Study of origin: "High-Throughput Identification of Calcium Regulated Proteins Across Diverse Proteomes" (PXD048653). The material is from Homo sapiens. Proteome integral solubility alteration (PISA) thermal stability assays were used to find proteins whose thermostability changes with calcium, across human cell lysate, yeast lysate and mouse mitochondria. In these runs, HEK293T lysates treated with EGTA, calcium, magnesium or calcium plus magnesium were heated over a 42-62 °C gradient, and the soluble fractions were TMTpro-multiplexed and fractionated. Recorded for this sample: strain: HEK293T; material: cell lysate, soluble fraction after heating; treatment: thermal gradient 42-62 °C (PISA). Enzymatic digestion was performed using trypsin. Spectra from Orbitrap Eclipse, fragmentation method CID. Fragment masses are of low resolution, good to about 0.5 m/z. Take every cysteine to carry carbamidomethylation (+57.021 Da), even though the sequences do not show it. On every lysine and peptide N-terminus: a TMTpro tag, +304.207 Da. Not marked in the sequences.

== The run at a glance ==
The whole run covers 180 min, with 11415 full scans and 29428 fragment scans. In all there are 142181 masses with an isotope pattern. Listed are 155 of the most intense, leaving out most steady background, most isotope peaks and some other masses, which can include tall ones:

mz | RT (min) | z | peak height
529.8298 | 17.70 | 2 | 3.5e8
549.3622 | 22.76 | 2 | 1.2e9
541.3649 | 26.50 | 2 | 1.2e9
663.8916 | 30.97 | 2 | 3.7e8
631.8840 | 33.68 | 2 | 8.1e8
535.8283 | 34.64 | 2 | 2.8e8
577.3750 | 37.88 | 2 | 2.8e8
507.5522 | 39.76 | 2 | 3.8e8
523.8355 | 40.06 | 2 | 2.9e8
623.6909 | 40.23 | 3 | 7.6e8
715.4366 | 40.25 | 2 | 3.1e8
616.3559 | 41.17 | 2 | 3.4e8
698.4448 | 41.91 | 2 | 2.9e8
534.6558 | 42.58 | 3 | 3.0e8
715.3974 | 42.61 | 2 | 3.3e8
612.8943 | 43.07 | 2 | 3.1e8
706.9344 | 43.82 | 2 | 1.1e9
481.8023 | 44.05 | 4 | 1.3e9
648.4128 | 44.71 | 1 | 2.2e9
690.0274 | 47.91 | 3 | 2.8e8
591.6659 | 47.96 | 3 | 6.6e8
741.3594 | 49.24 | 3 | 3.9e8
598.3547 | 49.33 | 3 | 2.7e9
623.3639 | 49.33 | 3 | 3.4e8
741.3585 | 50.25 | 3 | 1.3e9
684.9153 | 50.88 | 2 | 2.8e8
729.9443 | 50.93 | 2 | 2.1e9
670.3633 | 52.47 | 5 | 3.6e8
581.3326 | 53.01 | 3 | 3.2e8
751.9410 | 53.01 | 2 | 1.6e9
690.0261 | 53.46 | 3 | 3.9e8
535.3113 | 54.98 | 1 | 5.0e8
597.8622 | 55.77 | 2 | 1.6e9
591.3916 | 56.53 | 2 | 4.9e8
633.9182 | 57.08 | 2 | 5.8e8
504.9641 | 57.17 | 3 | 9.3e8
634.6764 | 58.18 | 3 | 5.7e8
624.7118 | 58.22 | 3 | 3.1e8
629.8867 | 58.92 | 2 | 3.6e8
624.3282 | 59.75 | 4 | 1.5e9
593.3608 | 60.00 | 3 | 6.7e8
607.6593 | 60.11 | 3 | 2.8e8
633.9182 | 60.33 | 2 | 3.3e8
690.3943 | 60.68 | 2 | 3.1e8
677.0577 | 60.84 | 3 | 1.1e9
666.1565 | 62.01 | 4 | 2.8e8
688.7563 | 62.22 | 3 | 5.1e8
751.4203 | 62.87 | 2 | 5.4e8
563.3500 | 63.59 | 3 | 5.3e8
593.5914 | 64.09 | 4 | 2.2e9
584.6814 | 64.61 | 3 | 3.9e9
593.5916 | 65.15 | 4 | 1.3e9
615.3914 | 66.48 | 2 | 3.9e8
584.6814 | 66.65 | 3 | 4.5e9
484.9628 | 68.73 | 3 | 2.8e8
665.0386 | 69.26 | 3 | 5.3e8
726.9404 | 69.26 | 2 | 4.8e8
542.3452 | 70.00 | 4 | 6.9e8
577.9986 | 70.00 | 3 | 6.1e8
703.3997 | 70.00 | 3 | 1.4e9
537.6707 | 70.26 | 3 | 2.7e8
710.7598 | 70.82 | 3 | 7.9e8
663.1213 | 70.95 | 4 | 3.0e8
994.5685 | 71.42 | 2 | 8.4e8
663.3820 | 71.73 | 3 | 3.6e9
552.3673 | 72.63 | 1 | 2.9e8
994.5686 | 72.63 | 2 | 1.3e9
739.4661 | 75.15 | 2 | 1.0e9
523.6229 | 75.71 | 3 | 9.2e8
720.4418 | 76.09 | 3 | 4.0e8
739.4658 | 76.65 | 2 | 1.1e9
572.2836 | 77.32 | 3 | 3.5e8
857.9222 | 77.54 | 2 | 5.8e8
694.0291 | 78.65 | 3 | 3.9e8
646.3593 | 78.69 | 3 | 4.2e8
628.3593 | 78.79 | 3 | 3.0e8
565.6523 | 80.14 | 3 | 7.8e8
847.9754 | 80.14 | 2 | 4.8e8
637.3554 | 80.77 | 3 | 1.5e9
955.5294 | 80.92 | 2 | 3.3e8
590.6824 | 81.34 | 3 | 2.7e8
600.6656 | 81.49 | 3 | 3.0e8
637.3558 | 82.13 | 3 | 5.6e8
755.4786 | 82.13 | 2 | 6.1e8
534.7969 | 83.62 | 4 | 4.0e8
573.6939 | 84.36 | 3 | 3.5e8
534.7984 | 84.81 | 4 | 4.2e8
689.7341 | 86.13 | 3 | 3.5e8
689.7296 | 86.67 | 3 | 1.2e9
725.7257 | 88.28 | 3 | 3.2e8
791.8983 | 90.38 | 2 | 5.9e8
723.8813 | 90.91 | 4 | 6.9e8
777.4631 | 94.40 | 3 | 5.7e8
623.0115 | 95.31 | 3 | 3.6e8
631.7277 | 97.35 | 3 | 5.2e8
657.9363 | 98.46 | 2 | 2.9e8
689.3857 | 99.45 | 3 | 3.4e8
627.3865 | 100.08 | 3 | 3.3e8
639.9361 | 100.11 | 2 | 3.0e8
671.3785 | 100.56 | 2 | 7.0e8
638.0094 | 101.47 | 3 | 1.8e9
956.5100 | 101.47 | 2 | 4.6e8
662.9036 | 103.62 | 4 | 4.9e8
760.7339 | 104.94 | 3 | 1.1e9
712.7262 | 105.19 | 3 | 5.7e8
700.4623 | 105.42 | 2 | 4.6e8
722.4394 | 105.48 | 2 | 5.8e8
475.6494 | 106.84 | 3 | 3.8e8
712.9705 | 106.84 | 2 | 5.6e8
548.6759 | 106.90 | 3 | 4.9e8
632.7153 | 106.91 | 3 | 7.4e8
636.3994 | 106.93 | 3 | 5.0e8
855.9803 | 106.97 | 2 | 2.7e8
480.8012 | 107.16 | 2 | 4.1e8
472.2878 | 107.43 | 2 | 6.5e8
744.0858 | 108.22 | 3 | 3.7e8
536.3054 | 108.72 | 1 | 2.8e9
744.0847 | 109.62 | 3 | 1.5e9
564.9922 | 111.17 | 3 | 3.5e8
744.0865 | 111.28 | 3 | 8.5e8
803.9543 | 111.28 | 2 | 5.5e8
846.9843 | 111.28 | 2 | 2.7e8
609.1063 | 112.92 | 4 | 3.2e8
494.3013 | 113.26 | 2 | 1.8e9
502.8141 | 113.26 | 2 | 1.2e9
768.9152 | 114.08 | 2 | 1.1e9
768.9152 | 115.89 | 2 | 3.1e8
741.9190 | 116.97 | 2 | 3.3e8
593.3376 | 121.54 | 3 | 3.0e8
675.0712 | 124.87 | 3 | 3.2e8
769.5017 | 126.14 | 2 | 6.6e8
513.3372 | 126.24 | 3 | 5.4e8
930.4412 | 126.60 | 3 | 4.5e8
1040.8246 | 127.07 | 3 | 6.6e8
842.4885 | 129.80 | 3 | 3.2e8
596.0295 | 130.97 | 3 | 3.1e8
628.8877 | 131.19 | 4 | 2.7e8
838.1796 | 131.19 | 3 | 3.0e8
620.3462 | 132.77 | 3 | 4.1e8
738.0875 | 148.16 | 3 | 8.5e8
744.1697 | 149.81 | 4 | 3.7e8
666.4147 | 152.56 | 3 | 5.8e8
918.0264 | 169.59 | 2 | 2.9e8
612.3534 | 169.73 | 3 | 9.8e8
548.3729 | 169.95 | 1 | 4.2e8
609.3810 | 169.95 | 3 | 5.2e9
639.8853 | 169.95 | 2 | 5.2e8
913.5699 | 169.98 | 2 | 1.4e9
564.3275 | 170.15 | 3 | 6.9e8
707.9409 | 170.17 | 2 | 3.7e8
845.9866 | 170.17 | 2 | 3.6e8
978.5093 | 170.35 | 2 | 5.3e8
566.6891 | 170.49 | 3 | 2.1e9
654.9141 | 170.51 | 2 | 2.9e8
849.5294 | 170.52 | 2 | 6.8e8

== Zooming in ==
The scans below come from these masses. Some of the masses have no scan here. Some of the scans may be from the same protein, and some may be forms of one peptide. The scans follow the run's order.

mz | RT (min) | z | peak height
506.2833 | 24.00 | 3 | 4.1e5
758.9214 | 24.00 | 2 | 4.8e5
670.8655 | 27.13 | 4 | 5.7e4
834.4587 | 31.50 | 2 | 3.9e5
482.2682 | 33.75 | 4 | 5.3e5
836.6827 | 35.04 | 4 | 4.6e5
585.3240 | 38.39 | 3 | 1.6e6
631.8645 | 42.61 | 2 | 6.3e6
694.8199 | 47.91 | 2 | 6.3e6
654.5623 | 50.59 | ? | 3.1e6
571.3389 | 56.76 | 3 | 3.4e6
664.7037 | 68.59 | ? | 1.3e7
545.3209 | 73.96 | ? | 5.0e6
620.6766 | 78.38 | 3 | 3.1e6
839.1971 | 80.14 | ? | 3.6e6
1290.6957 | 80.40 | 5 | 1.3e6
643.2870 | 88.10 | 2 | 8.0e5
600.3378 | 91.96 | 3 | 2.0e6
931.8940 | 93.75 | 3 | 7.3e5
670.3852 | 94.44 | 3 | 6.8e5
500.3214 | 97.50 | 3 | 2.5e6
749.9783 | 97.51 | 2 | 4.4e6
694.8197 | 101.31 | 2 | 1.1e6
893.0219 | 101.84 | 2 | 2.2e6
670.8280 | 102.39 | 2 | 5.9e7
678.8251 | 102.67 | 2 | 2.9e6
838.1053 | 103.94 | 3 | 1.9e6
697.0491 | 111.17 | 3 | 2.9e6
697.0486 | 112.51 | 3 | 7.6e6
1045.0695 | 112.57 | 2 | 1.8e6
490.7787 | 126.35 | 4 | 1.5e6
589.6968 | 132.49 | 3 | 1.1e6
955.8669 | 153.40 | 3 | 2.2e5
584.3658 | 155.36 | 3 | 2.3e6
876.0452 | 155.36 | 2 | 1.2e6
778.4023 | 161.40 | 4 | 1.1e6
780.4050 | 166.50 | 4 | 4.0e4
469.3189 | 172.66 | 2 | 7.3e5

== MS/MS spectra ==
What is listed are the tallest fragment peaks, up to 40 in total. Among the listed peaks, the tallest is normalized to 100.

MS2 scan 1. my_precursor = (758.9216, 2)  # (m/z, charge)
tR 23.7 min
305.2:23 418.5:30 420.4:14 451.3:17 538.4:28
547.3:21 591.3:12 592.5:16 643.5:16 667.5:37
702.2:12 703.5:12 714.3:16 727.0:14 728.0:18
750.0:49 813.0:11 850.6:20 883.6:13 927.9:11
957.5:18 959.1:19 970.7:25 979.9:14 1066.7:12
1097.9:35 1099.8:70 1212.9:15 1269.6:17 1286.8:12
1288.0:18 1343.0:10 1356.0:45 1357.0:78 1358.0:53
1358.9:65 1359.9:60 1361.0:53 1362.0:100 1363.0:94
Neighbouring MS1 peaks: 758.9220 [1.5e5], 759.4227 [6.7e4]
Sequence: LESSEESK [0.99]
Protein: Rab proteins geranylgeranyltransferase component A 2 (CHML, P26374)
Matched peaks: y1 = 451.3; y2 = 538.4; y3 = 667.5; y5 = 883.6; y6 = 970.7; y7 = 1099.8; b1 = 418.5; b2 = 547.3; b5 = 850.6; b7 = 1066.7; b4-18 = 703.5; precursor-18^2+ = 750.0

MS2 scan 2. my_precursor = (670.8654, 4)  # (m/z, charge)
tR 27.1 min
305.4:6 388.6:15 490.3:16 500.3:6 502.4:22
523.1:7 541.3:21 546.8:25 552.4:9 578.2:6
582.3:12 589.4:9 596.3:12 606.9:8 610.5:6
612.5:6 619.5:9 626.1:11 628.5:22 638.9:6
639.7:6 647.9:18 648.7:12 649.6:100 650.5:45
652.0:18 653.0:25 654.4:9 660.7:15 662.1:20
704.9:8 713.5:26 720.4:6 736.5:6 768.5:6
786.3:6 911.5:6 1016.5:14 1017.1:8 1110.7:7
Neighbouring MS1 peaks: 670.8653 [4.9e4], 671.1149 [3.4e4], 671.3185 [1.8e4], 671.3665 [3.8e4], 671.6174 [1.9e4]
Sequence: CSPSSSSINNSSSKPTK [0.99]
Protein: Ataxin-7 (ATXN7, O15265)
Matched peaks: y3 = 649.6; y6^2+ = 628.5; y9^2+ = 786.3; b4 = 736.5; b8 = 1110.7; b11^2+ = 713.5; y2 or b2 = 552.4; b14^2+ or y14^2+ = 1016.5; y3 13C = 650.5

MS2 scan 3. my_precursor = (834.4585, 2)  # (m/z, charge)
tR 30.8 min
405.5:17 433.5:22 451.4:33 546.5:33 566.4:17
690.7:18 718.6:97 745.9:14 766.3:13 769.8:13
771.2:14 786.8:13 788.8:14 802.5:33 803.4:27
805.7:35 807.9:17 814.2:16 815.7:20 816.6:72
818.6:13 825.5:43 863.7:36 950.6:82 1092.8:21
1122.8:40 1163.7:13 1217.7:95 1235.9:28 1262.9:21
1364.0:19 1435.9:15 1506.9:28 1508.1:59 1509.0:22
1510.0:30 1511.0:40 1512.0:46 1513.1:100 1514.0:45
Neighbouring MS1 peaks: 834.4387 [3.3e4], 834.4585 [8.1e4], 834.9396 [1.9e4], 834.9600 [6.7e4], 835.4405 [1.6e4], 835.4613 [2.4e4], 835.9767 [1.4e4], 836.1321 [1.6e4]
Sequence: QLGDSPAEDK [0.99]
Protein: Zinc finger protein 703 (ZNF703, Q9H7S9)
Matched peaks: y1 = 451.4; y2 = 566.4; y5 = 863.7; y6 = 950.6; y8 = 1122.8; y9 = 1235.9; b1 = 433.5; b2 = 546.5; b4 = 718.6; b5 = 805.7; b9 = 1217.7; a1 = 405.5; a4 = 690.7; precursor-18^2+ = 825.5

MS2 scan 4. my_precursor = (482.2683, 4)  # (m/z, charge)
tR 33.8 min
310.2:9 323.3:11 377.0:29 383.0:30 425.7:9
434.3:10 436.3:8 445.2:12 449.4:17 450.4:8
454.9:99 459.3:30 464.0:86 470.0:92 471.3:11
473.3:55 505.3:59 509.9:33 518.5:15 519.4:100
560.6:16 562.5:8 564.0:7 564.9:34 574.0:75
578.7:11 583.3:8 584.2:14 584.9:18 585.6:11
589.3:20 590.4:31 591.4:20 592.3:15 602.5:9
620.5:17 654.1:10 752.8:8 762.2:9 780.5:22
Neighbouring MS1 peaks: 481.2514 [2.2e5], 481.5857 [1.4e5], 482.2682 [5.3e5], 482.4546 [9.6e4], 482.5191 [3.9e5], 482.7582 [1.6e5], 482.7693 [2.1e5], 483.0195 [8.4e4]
Sequence: VDTCHTPFGKR [0.98]
Protein: DNA mismatch repair protein Msh6 (MSH6, P52701)
Matched peaks: y5^2+ = 454.9; y6^2+ = 505.3; y7^2+ = 574.0; y7^3+ = 383.0; y8^2+ = 654.1; y9^3+ = 470.0; y10^2+ = 762.2; b2 = 519.4; b3 = 620.5; b4 = 780.5; b5^2+ = 459.3; b6^2+ = 509.9; y10-18^2+ = 752.8; b3-18 = 602.5

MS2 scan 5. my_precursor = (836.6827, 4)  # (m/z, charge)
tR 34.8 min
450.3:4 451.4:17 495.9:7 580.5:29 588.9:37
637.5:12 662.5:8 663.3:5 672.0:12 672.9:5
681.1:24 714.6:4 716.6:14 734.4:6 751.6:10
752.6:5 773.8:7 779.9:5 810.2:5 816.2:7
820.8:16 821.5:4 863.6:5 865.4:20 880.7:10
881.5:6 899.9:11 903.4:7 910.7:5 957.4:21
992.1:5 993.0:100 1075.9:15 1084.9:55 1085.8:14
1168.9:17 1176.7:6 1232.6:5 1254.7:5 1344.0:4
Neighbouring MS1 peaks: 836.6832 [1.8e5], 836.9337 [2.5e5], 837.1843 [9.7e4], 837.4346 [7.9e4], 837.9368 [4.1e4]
Sequence: TKTDDQENVSADAPSPAQENGEK [0.99]
Protein: Nuclear prelamin A recognition factor (NARF, Q9UHQ1)
Matched peaks: y1 = 451.4; y2 = 580.5; y3 = 637.5; y4 = 751.6; y5 = 880.7; y8 = 1176.7; y8^2+ = 588.9; y10^2+ = 681.1; y11^2+ = 716.6; b9^2+ = 820.8; b11^2+ = 899.9; b12^2+ = 957.4; b13^2+ = 993.0; b15^2+ = 1084.9; b17^2+ = 1168.9; b18^2+ = 1232.6; y4-17 = 734.4; y5-17 = 863.6; b15-18^2+ = 1075.9; y4 13C = 752.6

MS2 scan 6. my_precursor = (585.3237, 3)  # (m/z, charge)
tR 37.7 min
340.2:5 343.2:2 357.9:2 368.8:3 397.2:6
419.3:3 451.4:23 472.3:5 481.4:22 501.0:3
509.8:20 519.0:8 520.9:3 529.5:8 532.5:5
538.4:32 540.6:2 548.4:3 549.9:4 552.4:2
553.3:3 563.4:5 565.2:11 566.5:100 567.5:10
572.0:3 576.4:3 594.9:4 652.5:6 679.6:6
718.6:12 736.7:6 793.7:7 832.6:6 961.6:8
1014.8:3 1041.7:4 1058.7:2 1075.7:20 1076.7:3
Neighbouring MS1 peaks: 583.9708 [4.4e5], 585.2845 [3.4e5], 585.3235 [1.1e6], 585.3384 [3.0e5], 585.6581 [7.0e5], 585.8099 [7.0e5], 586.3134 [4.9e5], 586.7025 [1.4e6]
Sequence: NIGENEGGIDK [0.99]
Protein: 1,4-alpha-glucan-branching enzyme (GBE1, Q04446)
Matched peaks: y1 = 451.4; y2 = 566.5; y3 = 679.6; y4 = 736.7; y4^2+ = 368.8; y5 = 793.7; y7^2+ = 519.0; b1 = 419.3; b2 = 532.5; b4 = 718.6; b5 = 832.6; b6 = 961.6; b6^2+ = 481.4; b8 = 1075.7; b8^2+ = 538.4; b9^2+ = 594.9; b10^2+ = 652.5; y2-18 = 548.4; b7-18^2+ = 501.0; b8-18^2+ = 529.5; b7^2+ or y7-18^2+ = 509.8; y2 13C = 567.5; b8 13C = 1076.7

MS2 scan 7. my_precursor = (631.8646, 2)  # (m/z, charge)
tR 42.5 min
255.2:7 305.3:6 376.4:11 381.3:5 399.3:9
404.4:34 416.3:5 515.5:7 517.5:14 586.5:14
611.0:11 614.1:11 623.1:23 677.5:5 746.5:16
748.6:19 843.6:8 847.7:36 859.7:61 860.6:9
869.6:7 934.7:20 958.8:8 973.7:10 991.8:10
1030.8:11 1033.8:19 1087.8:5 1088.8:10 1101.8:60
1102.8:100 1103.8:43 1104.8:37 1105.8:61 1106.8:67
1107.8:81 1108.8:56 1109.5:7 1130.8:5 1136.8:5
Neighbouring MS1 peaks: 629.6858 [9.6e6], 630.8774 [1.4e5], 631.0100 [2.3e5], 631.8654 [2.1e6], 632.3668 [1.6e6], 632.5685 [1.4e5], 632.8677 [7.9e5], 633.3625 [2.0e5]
Sequence: VLCAVSGPR [0.99]
Protein: Exosome complex component MTR3 (EXOSC6, Q5RKV6)
Matched peaks: y4 = 416.3; y5 = 515.5; y6 = 586.5; y7 = 746.5; y8 = 859.7; b1 = 404.4; b2 = 517.5; b3 = 677.5; b4 = 748.6; b5 = 847.7; b6 = 934.7; b7 = 991.8; b8 = 1088.8; y2-17 = 255.2; y4-17 = 399.3; b7-18 = 973.7; a1 = 376.4; precursor-18^2+ = 623.1; y8 13C = 860.6

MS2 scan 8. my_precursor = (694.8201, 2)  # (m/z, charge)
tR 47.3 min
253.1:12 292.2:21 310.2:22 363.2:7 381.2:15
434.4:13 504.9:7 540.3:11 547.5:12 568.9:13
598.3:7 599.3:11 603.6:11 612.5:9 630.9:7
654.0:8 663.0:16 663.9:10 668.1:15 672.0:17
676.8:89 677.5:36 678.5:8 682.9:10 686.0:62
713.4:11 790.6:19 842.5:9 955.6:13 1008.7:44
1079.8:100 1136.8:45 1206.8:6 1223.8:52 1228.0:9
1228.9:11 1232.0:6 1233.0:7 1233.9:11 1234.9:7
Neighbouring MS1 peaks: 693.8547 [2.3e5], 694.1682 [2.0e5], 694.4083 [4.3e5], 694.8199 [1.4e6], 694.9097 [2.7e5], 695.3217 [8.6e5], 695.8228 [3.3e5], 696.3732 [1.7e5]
Sequence: ELENW[Dioxidation]AGSM[Oxidation] [0.90]
Protein: Charged multivesicular body protein 4b (CHMP4B, Q9H444)
Matched peaks: y2 = 253.1; y3 = 310.2; y4 = 381.2; y5 = 599.3; y6 = 713.4; y7 = 842.5; y8 = 955.6; b1 = 434.4; b2 = 547.5; b3 = 676.8; b4 = 790.6; b5 = 1008.7; b6 = 1079.8; b7 = 1136.8; b8 = 1223.8; y3-18 = 292.2; y4-18 = 363.2; b8-17 = 1206.8; precursor-18^2+ = 686.0

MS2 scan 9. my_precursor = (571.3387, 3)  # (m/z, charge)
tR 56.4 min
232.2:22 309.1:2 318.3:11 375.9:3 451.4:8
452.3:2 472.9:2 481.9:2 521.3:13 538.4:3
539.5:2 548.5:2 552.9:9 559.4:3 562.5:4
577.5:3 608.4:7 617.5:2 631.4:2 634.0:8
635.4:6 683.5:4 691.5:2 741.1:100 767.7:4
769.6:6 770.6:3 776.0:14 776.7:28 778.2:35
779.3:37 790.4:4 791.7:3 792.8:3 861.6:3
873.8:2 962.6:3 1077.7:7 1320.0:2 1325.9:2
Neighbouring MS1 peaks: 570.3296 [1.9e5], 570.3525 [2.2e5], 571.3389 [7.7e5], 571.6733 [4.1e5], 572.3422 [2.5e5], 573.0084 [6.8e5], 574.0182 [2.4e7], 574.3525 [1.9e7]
Sequence: GMDKLIVDGR [0.99]
Protein: T-complex protein 1 subunit eta (CCT7, Q99832)
Matched peaks: y2 = 232.2; y5 = 559.4; y7^2+ = 552.9; y9^3+ = 451.4; b3 = 608.4; b4^2+ = 521.3; b5^2+ = 577.5; b6^2+ = 634.0; b7^2+ = 683.5; b8^2+ = 741.1; b9^2+ = 769.6

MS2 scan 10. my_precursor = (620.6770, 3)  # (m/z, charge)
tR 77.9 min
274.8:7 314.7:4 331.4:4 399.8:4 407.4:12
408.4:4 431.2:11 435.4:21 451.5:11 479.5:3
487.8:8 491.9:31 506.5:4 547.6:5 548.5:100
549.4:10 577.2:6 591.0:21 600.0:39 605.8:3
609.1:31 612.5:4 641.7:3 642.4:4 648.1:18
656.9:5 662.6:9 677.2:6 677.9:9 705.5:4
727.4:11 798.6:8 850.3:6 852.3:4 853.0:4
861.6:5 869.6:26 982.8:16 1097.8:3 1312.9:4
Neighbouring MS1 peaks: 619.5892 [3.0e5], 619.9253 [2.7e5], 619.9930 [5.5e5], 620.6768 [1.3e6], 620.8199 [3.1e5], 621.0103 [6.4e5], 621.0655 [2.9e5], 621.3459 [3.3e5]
Sequence: GSYWAIDTNPK [0.99]
Protein: Forkhead box protein J3 (FOXJ3, Q9UPW0)
Matched peaks: y1 = 451.5; y2 = 548.5; y2^2+ = 274.8; y3 = 662.6; b3 = 612.5; b4 = 798.6; b4^2+ = 399.8; b5 = 869.6; b5^2+ = 435.4; b6 = 982.8; b6^2+ = 491.9; b7 = 1097.8; b8^2+ = 600.0; b9 = 1312.9; b9^2+ = 656.9; b10^2+ = 705.5; y5-17 = 861.6; y5-18^2+ = 431.2; b8-18^2+ = 591.0; b9-18^2+ = 648.1; y6-18^2+ or y6-17^2+ = 487.8

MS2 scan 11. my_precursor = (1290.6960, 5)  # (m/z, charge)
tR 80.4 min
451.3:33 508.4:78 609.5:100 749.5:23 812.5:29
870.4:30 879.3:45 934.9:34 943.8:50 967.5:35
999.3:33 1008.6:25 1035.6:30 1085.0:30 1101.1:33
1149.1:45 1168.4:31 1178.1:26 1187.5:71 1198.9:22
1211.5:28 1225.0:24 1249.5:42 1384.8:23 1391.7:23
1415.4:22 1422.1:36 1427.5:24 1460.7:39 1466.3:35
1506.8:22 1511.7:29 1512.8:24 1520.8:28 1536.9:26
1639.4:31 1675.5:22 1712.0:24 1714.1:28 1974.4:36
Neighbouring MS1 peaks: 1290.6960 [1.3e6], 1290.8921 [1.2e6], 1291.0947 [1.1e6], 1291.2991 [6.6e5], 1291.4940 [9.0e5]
Sequence: unidentified

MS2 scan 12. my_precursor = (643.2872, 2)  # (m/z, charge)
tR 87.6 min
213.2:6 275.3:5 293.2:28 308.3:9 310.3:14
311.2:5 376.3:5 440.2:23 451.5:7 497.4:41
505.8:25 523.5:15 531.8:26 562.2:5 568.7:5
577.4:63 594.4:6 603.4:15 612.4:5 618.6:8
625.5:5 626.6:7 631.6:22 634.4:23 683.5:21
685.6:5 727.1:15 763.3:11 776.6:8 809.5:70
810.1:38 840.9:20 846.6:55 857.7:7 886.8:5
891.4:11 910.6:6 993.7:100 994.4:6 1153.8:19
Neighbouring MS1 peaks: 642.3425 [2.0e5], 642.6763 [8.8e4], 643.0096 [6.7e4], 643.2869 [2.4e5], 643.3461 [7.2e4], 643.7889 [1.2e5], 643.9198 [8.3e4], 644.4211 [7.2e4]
Sequence: AFCYFCN [0.99]
Protein: Zinc finger protein 330 (ZNF330, Q9Y3S2)
Matched peaks: y2 = 293.2; y3 = 440.2; y4 = 603.4; y5 = 763.3; y6 = 910.6; b1 = 376.3; b2 = 523.5; b3 = 683.5; b4 = 846.6; b5 = 993.7; b6 = 1153.8; y2-18 = 275.3; precursor-18^2+ = 634.4

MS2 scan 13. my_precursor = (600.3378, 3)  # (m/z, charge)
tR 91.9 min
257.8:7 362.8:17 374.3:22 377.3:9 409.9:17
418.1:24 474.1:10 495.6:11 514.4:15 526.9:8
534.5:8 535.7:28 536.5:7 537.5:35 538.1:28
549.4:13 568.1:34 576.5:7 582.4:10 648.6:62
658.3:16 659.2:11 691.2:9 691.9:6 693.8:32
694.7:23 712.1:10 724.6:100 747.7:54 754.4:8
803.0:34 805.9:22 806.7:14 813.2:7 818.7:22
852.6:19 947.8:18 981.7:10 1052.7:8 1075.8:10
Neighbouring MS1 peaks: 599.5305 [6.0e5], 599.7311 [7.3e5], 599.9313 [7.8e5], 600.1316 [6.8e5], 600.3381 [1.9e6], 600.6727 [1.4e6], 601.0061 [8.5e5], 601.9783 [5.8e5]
Sequence: MLVVAEQPLHAMR [0.98]
Protein: E3 ubiquitin-protein ligase UBR5 (UBR5, O95071)
Matched peaks: y3 = 377.3; y4 = 514.4; y4^2+ = 257.8; y6 = 724.6; y6^2+ = 362.8; y7 = 852.6; y8 = 981.7; y9 = 1052.7; y9^2+ = 526.9; y10^2+ = 576.5; b2 = 549.4; b3 = 648.6; b5 = 818.7; b6 = 947.8; b7 = 1075.8; b10^2+ = 712.1; b12^2+ = 813.2; b4 or b11^2+ = 747.7

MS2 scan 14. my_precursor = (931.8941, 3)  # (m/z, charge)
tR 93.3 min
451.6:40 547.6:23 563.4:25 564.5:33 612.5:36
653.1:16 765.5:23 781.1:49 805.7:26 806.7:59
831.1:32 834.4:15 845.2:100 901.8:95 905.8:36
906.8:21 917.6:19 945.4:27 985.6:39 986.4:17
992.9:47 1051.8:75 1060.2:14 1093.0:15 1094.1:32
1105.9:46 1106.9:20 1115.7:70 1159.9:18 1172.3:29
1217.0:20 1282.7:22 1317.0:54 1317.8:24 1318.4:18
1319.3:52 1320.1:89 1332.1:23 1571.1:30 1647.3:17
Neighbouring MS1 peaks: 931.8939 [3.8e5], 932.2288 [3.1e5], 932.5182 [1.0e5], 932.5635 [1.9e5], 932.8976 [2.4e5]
Sequence: IENKPLQEQLSVNQIK [0.99]
Protein: Zinc finger E-box-binding homeobox 1 (ZEB1, P37275)
Matched peaks: y1 = 451.6; y2 = 564.5; y4 = 806.7; y5 = 905.8; y6 = 992.9; y7 = 1105.9; b4 = 1094.1; b8^2+ = 781.1; b9^2+ = 845.2; b10^2+ = 901.8; b11^2+ = 945.4; b13^2+ = 1051.8; b14^2+ = 1115.7; b15^2+ = 1172.3; y8-17 = 1217.0; y5 13C = 906.8; y7 13C = 1106.9

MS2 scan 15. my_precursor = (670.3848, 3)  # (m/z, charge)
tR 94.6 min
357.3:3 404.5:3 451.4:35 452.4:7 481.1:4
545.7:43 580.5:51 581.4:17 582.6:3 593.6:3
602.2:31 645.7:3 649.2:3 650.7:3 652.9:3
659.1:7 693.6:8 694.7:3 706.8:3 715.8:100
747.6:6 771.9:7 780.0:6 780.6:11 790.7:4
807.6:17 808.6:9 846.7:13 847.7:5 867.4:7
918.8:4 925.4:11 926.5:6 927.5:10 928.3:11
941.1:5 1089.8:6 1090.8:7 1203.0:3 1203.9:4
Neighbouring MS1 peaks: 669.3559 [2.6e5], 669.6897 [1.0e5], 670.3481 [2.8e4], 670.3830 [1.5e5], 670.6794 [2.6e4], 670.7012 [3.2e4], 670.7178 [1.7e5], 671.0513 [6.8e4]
Sequence: EIAEVNEINLEK [0.99]
Protein: Kinetochore-associated protein 1 (KNTC1, P50748)
Matched peaks: y1 = 451.4; y2 = 580.5; y3 = 693.6; y4 = 807.6; y4^2+ = 404.5; b4 = 747.6; b5 = 846.7; b6^2+ = 481.1; b7 = 1089.8; b7^2+ = 545.7; b8^2+ = 602.2; b9^2+ = 659.1; b10^2+ = 715.8; y4-17 = 790.7; y1 13C = 452.4; y2 13C = 581.4; y3 13C = 694.7; y4 13C = 808.6; b5 13C = 847.7

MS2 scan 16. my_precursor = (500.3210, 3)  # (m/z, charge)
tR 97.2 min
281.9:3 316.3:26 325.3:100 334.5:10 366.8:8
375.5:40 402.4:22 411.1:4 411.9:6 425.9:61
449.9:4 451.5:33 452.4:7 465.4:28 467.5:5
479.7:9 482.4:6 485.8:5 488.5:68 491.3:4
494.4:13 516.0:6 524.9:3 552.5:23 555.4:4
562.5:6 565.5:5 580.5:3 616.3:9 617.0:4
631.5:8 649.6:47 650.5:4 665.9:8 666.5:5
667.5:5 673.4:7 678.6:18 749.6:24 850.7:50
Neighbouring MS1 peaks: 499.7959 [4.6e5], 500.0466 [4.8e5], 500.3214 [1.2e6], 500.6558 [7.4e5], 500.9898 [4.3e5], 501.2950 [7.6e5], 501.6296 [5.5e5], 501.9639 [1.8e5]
Sequence: FLLATPTK [0.99]
Protein: BTB/POZ domain-containing protein KCTD9 (KCTD9, Q7L273)
Matched peaks: y1 = 451.5; y2 = 552.5; y3 = 649.6; y3^2+ = 325.3; b2 = 565.5; b3 = 678.6; b4 = 749.6; b4^2+ = 375.5; b5 = 850.7; b5^2+ = 425.9; y3-18 = 631.5; y5-18^2+ = 402.4; b6-18^2+ = 465.4; precursor-18^3+ = 494.4; y3 13C = 650.5

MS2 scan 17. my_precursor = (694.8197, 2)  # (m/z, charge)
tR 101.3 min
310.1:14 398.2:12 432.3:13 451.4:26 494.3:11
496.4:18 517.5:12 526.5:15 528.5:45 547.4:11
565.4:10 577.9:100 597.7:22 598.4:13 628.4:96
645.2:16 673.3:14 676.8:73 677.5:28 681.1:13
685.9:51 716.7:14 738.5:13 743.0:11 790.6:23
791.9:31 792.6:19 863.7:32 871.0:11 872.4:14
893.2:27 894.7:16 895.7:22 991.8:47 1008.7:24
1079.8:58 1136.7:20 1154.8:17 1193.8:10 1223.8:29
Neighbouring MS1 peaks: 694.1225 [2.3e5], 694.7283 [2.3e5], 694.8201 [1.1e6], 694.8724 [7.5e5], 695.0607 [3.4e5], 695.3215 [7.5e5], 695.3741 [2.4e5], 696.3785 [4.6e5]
Same precursor as scan 8, but 54 min later. Recurring here: that scan's b2, b3, b4, b5, b6, b7, b8 and y3.
Sequence: ELENW[Dioxidation]AGSM[Oxidation] [0.90]
Protein: Charged multivesicular body protein 4b (CHMP4B, Q9H444)
Matched peaks: y3 = 310.1; b2 = 547.4; b3 = 676.8; b4 = 790.6; b5 = 1008.7; b6 = 1079.8; b7 = 1136.7; b8 = 1223.8; precursor-18^2+ = 685.9

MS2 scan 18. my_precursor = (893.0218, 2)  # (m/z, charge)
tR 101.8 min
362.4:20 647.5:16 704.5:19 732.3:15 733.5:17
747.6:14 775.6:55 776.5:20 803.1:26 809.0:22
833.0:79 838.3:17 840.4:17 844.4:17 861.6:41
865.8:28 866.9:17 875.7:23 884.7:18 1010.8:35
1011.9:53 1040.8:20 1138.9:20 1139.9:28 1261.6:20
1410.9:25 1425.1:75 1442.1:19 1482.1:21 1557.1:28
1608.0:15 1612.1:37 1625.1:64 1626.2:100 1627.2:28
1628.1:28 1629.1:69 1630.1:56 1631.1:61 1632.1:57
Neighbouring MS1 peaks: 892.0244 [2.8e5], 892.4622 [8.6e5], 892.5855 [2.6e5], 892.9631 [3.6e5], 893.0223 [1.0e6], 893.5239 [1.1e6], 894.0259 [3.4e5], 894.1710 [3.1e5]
Sequence: GPGMGAPLVSVAVVAR [0.90]
Protein: tRNA N6-adenosine threonylcarbamoyltransferase (OSGEP, Q9NPF4)
Matched peaks: y10 = 1010.8; y12 = 1138.9; b1 = 362.4; b4 = 647.5; b5 = 704.5; b6 = 775.6; a6 = 747.6; b6 13C = 776.5

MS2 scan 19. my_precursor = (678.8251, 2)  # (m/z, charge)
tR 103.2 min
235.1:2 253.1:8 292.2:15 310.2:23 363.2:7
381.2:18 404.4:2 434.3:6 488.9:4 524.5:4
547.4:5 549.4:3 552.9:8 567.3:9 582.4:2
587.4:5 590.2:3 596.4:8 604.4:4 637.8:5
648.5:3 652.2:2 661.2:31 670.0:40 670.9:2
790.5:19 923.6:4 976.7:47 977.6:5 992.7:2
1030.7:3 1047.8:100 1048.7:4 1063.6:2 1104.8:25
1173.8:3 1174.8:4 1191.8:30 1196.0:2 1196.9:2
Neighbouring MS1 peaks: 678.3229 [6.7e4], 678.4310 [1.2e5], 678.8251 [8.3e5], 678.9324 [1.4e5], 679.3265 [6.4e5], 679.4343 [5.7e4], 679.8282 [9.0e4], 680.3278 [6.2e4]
Against scan 17, the neutral mass is about 31.99 Da lighter. Shared peaks include that scan's b2, b4 and y3. Shifted by that mass: that scan's b5 to 976.7, b6 to 1047.8, b7 to 1104.8, b8 to 1191.8.
Sequence: ELENWAGSM[Oxidation] [0.99]
Protein: Charged multivesicular body protein 4b (CHMP4B, Q9H444)
Matched peaks: y2 = 253.1; y3 = 310.2; y4 = 381.2; y5 = 567.3; y8 = 923.6; b1 = 434.3; b2 = 547.4; b4 = 790.5; b5 = 976.7; b6 = 1047.8; b7 = 1104.8; b8 = 1191.8; y3-18 = 292.2; y4-18 = 363.2; y5-18 = 549.4; b6-17 = 1030.7; b8-18 = 1173.8; b8-17 = 1174.8; a3 = 648.5; precursor-18^2+ = 670.0; b5 13C = 977.6; b6 13C = 1048.7

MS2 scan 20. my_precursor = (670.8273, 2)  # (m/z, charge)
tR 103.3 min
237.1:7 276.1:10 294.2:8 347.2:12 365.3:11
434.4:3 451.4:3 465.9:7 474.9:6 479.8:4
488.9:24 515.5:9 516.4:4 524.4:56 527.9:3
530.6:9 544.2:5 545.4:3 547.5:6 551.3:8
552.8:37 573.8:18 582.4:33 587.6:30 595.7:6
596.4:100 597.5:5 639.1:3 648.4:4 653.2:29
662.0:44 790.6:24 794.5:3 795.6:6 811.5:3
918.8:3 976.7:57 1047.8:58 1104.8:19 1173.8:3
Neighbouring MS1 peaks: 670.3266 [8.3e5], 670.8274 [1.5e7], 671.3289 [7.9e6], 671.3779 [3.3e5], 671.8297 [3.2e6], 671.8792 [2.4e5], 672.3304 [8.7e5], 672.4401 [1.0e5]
Against scan 19, the neutral mass is about 16.00 Da lighter. Shared peaks include scan 19's b1, b2, b4, b5, b6 and b7. Moved by the same mass: scan 19's y2 to 237.1, y3 to 294.2, y4 to 365.3, y5 to 551.3.
Sequence: ELENWAGSM [0.99]
Protein: Charged multivesicular body protein 4b (CHMP4B, Q9H444)
Matched peaks: y2 = 237.1; y3 = 294.2; y4 = 365.3; y5 = 551.3; y7 = 794.5; b1 = 434.4; b2 = 547.5; b4 = 790.6; b5 = 976.7; b6 = 1047.8; b7 = 1104.8; y3-18 = 276.1; y4-18 = 347.2; b8-18 = 1173.8; precursor-18^2+ = 662.0

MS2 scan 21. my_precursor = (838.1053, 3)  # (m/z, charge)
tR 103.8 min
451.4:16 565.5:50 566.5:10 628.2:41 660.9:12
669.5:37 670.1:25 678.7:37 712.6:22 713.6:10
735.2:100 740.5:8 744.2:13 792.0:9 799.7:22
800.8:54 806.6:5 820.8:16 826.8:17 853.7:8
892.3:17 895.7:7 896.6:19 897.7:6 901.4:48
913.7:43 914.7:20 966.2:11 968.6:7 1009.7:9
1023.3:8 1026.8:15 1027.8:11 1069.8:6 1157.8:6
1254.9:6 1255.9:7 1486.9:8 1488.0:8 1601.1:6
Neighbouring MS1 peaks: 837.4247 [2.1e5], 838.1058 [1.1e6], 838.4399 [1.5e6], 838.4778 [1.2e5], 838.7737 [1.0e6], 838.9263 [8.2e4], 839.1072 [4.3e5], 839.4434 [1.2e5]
Sequence: YNSALDTNATMINSFNK [0.99]
Protein: Zinc fingers and homeoboxes protein 2 (ZHX2, Q9Y6X8)
Matched peaks: y1 = 451.4; y2 = 565.5; y3 = 712.6; y4 = 799.7; y5 = 913.7; y6 = 1026.8; y7 = 1157.8; y15^2+ = 966.2; b3 = 669.5; b4 = 740.5; b5 = 853.7; b6 = 968.6; b7 = 1069.8; b9 = 1254.9; b9^2+ = 628.2; b10^2+ = 678.7; b11 = 1486.9; b11^2+ = 744.2; b12^2+ = 800.8; b14^2+ = 901.4; y5-18 = 895.7; y5-17 = 896.6; y6-17 = 1009.7; b11-18^2+ = 735.2; b14-18^2+ = 892.3; y2 13C = 566.5; y3 13C = 713.6; y5-17 13C = 897.7; y5 13C = 914.7; y6 13C = 1027.8; b11 13C = 1488.0

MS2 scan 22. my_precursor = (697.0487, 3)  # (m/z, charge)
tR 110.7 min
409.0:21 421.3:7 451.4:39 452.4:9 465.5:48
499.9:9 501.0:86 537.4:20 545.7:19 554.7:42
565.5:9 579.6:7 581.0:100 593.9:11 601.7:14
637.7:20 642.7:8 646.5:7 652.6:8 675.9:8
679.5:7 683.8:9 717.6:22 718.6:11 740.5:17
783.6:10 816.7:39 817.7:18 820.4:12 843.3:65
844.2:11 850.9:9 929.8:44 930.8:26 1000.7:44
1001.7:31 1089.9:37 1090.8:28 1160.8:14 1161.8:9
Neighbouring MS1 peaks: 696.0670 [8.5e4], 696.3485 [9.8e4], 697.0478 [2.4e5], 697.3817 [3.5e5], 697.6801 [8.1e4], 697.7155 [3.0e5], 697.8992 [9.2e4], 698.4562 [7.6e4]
Sequence: ELVAVICPYCEK [0.99]
Protein: AN1-type zinc finger protein 1 (ZFAND1, Q8TCF1)
Matched peaks: y1 = 451.4; y3 = 740.5; y5 = 1000.7; y5^2+ = 501.0; y6 = 1160.8; y6^2+ = 581.0; y7^2+ = 637.7; b3 = 646.5; b4 = 717.6; b5 = 816.7; b6 = 929.8; b6^2+ = 465.5; b7 = 1089.9; b7^2+ = 545.7; b8^2+ = 593.9; b9^2+ = 675.9; b11^2+ = 820.4; y1 13C = 452.4; b4 13C = 718.6; b5 13C = 817.7; b6 13C = 930.8; y5 13C = 1001.7; b7 13C = 1090.8; y6 13C = 1161.8

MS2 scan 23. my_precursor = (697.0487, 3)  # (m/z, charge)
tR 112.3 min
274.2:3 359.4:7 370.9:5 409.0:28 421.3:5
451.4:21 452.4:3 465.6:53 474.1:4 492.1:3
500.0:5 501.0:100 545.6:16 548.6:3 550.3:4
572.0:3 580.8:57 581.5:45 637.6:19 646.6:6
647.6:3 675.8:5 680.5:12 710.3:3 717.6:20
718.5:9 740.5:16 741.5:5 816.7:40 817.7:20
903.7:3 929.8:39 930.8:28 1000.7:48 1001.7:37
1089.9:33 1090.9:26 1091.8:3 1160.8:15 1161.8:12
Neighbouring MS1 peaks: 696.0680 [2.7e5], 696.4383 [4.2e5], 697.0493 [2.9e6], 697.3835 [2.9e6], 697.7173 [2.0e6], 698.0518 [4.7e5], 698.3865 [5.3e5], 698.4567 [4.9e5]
The same precursor as scan 22, but 2 min later. The peaks in common include scan 22's b9^2+, y1, y3, y5, y5^2+, y6, y6^2+ and y7^2+.
Sequence: ELVAVICPYCEK [0.99]
Protein: AN1-type zinc finger protein 1 (ZFAND1, Q8TCF1)
Matched peaks: y1 = 451.4; y3 = 740.5; y3^2+ = 370.9; y4 = 903.7; y5 = 1000.7; y5^2+ = 501.0; y6 = 1160.8; y6^2+ = 580.8; y7^2+ = 637.6; b3 = 646.6; b4 = 717.6; b4^2+ = 359.4; b5 = 816.7; b5^2+ = 409.0; b6 = 929.8; b6^2+ = 465.6; b7 = 1089.9; b7^2+ = 545.6; b9^2+ = 675.8; y6-18^2+ = 572.0; b3 13C = 647.6; b4 13C = 718.5; y3 13C = 741.5; b5 13C = 817.7; b6 13C = 930.8; y5 13C = 1001.7; b7 13C = 1090.9; y6 13C = 1161.8

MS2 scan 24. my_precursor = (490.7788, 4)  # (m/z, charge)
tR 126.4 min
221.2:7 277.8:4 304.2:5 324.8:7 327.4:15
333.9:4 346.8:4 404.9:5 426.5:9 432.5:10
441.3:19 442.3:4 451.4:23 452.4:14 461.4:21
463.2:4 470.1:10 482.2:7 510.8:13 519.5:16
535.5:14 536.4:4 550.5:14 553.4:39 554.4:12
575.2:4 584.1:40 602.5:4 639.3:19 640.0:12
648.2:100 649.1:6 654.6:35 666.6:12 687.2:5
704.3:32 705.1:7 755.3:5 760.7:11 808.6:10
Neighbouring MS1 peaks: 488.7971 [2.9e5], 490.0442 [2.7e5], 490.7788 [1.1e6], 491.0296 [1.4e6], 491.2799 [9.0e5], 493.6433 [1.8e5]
Sequence: FTLQELRDVLHER [0.99]
Protein: RILP-like protein 1 (RILPL1, Q5EBL4)
Matched peaks: y2 = 304.2; y3 = 441.3; y3^2+ = 221.2; y4 = 554.4; y5^2+ = 327.4; y8^2+ = 519.5; y9^2+ = 584.1; y10^2+ = 648.2; y10^3+ = 432.5; y11^3+ = 470.1; b2 = 553.4; b3 = 666.6; b8^2+ = 654.6; b10^2+ = 760.7; b2-18 = 535.5; b9^2+ or y11^2+ = 704.3; y3 13C = 442.3

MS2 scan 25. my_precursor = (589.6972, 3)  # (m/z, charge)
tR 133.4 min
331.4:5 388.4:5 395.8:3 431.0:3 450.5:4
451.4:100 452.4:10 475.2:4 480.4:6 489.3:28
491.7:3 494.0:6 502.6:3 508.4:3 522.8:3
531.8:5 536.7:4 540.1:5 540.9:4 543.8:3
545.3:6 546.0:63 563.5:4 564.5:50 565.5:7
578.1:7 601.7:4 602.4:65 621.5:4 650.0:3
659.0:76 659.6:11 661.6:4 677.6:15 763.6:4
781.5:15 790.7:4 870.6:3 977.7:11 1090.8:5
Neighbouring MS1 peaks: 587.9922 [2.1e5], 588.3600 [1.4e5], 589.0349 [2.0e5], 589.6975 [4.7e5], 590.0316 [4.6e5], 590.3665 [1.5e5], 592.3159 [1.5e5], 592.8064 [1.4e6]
Sequence: M[Oxidation]MPTPVILLK [0.85]; alternatively MM[Oxidation]PTPVILLK [0.15]
Too few site-determining ions to place the modification firmly.
Protein: T-complex protein 1 subunit eta (CCT7, Q99832)
Matched peaks (first sequence): y1 = 451.4; y2 = 564.5; y3 = 677.6; y4 = 790.7; y6^2+ = 494.0; b4 = 781.5; b6 = 977.7; b6^2+ = 489.3; b7 = 1090.8; b7^2+ = 546.0; b8^2+ = 602.4; y3-18 = 659.6; b6-18^2+ = 480.4

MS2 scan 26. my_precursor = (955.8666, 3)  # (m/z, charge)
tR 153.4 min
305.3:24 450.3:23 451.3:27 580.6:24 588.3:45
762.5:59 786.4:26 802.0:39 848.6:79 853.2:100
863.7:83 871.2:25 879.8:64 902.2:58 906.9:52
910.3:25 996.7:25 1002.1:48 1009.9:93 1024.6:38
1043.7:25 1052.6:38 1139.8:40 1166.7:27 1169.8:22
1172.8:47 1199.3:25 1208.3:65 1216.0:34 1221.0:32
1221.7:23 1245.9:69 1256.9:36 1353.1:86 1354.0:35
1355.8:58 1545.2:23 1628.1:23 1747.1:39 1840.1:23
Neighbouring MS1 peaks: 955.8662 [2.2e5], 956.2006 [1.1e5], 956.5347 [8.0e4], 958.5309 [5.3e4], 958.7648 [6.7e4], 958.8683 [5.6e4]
Sequence: APDLFPTDFKFDTPVDK [0.99]
Protein: Transcription initiation factor IIB (GTF2B, Q00403)
Matched peaks: y1 = 451.3; y4 = 762.5; y5 = 863.7; y9^2+ = 853.2; y10^2+ = 910.3; y12^2+ = 1009.9; y14^2+ = 1139.8; y16^2+ = 1245.9; b3 = 588.3; b5 = 848.6; b10^2+ = 871.2; b12^2+ = 1002.1; b13^2+ = 1052.6; b16^2+ = 1208.3; b13-18^2+ = 1043.7; b16-18^2+ = 1199.3

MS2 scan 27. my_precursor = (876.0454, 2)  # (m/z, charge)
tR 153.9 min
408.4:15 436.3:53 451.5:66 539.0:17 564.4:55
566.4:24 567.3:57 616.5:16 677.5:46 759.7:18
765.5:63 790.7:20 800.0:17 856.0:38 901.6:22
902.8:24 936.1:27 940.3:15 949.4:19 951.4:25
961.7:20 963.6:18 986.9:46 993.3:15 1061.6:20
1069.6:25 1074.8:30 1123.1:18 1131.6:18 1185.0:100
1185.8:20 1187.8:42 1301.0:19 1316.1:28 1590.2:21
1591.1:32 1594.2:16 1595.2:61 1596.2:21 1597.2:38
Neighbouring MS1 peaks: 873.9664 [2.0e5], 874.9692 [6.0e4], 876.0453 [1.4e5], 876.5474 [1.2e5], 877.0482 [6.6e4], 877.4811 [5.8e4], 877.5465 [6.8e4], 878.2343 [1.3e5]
Against scan 25, the neutral mass is about 15.99 Da lighter. Shared peaks include that scan's y1, y2, y3 and y4. Moved by the same mass: scan 25's b4 to 765.5, b6 to 961.7, b7 to 1074.8.
Sequence: MMPTPVILLK [0.99]
Protein: T-complex protein 1 subunit eta (CCT7, Q99832)
Matched peaks: y1 = 451.5; y2 = 564.4; y3 = 677.5; y4 = 790.7; y6 = 986.9; y8 = 1185.0; y9 = 1316.1; b1 = 436.3; b2 = 567.3; b4 = 765.5; b6 = 961.7; b7 = 1074.8; b8 = 1187.8; b9 = 1301.0; a1 = 408.4; y8 13C = 1185.8

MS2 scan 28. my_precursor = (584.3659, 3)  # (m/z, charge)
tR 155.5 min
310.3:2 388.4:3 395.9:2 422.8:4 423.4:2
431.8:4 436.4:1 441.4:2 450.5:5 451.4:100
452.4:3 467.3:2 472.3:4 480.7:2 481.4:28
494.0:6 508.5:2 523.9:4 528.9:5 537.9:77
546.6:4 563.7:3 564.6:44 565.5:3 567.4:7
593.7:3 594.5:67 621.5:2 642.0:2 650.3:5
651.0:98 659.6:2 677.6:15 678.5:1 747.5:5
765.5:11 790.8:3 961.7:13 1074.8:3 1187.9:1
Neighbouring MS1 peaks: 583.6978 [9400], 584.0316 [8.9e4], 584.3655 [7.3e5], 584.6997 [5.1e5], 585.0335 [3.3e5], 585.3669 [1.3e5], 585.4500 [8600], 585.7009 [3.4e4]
Same neutral mass as scan 27, at another charge, but 2 min later. Recurring here: scan 27's b4, b6, b7, b8, y1, y2, y3 and y4.
Sequence: MMPTPVILLK [0.99]
Protein: T-complex protein 1 subunit eta (CCT7, Q99832)
Matched peaks: y1 = 451.4; y2 = 564.6; y3 = 677.6; y4 = 790.8; y4^2+ = 395.9; y6^2+ = 494.0; b1 = 436.4; b2 = 567.4; b4 = 765.5; b5^2+ = 431.8; b6 = 961.7; b6^2+ = 481.4; b7 = 1074.8; b7^2+ = 537.9; b8 = 1187.9; b8^2+ = 594.5; b9^2+ = 651.0; y2-18 = 546.6; b4-18 = 747.5; b6-18^2+ = 472.3; b7-18^2+ = 528.9; y1 13C = 452.4; y2 13C = 565.5; y3 13C = 678.5

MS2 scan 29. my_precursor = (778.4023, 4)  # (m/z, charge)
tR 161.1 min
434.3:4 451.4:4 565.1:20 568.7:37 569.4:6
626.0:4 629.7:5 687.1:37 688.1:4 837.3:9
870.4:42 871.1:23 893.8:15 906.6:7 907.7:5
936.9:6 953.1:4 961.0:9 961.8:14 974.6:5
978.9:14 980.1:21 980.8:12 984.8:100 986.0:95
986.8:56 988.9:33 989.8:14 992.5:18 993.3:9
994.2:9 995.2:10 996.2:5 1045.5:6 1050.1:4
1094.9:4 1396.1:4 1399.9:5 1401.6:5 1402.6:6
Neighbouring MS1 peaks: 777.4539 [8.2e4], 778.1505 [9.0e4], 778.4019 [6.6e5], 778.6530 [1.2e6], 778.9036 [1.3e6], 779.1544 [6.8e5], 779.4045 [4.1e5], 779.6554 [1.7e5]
Sequence: EFKDEDWNMGDIVYTLTNRR [0.90]
Protein: 1,4-alpha-glucan-branching enzyme (GBE1, Q04446)
Matched peaks: y9^2+ = 568.7; y10^2+ = 626.0; b1 = 434.3; b4^2+ = 565.1; b5^2+ = 629.7; b6^2+ = 687.1; b8^2+ = 837.3; b11^2+ = 988.9; b12^2+ = 1045.5; b13^2+ = 1094.9

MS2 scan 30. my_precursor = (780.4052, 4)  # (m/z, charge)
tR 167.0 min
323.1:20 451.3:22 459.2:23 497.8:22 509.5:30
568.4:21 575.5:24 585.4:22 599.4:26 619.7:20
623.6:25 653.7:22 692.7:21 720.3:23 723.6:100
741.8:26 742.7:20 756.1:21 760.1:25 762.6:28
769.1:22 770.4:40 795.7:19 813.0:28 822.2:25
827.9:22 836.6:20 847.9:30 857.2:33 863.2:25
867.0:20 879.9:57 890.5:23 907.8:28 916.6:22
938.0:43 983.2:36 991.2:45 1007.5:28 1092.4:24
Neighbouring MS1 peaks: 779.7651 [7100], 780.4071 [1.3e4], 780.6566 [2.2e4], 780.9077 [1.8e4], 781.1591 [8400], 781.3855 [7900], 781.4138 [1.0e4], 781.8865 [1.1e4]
Sequence: no peptide assigned

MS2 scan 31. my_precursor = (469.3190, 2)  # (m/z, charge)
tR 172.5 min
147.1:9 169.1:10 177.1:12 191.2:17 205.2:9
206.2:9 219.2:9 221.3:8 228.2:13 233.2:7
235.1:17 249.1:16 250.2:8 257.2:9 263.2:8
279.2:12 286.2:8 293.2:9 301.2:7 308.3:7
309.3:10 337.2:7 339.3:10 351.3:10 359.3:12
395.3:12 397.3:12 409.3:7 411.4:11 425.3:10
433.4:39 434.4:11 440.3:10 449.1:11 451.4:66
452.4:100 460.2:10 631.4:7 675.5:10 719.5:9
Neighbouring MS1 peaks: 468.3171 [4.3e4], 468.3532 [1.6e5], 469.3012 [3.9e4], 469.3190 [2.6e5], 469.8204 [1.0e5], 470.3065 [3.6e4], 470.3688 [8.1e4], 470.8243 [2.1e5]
Sequence: no peptide assigned

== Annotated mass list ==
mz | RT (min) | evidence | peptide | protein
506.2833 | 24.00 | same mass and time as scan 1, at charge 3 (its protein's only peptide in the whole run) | LESSEESK | CHML (rests on one peptide)
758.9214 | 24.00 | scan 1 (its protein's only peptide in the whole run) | LESSEESK | CHML (rests on one peptide)
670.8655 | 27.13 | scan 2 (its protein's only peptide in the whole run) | CSPSSSSINNSSSKPTK | ATXN7 (rests on one peptide)
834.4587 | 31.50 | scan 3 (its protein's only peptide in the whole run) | QLGDSPAEDK | ZNF703 (rests on one peptide)
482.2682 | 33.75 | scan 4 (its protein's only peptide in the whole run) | VDTCHTPFGKR | MSH6 (rests on one peptide)
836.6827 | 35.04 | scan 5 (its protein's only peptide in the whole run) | TKTDDQENVSADAPSPAQENGEK | NARF (rests on one peptide)
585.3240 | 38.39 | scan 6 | NIGENEGGIDK | GBE1
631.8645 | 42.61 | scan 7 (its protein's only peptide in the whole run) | VLCAVSGPR | EXOSC6 (rests on one peptide)
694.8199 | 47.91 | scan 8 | ELENW[Dioxidation]AGSM[Oxidation] | CHMP4B
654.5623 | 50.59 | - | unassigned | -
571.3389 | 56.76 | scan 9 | GMDKLIVDGR | CCT7
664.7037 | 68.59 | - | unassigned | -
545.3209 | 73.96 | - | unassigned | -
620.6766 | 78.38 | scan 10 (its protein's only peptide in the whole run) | GSYWAIDTNPK | FOXJ3 (rests on one peptide)
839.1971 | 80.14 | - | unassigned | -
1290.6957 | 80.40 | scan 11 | unassigned | -
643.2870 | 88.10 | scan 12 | AFCYFCN | ZNF330
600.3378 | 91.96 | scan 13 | MLVVAEQPLHAMR | UBR5
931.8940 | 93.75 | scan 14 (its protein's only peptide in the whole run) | IENKPLQEQLSVNQIK | ZEB1 (rests on one peptide)
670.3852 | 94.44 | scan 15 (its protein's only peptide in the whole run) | EIAEVNEINLEK | KNTC1 (rests on one peptide)
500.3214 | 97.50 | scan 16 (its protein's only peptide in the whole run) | FLLATPTK | KCTD9 (rests on one peptide)
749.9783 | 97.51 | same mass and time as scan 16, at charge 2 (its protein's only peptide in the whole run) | FLLATPTK | KCTD9 (rests on one peptide)
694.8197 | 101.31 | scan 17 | ELENW[Dioxidation]AGSM[Oxidation] | CHMP4B
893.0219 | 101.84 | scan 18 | GPGMGAPLVSVAVVAR | OSGEP
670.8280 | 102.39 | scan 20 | ELENWAGSM | CHMP4B
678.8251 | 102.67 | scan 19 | ELENWAGSM[Oxidation] | CHMP4B
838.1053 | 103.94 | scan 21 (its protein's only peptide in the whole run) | YNSALDTNATMINSFNK | ZHX2 (rests on one peptide)
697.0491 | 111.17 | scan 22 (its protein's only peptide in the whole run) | ELVAVICPYCEK | ZFAND1 (rests on one peptide)
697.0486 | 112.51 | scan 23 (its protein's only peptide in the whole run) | ELVAVICPYCEK | ZFAND1 (rests on one peptide)
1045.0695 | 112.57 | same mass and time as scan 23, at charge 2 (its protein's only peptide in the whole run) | ELVAVICPYCEK | ZFAND1 (rests on one peptide)
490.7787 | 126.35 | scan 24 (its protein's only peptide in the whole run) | FTLQELRDVLHER | RILPL1 (rests on one peptide)
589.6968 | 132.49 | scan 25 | M[Oxidation]MPTPVILLK (site uncertain) | CCT7
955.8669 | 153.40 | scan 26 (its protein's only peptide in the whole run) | APDLFPTDFKFDTPVDK | GTF2B (rests on one peptide)
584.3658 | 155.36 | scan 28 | MMPTPVILLK | CCT7
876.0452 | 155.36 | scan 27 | MMPTPVILLK | CCT7
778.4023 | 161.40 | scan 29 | EFKDEDWNMGDIVYTLTNRR | GBE1
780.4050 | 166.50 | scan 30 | unassigned | -
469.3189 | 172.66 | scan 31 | unassigned | -

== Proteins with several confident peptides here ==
- Scans 6 and 29: 2 peptides of 1,4-alpha-glucan-branching enzyme (GBE1, Q04446). These scans cover residues 58-68 and 449-468 of its 702 residues.
- Scans 9, 25, 27 and 28: 2 peptides of T-complex protein 1 subunit eta (CCT7, Q99832). These scans cover residues 1-10 and 44-53 of its 543 residues.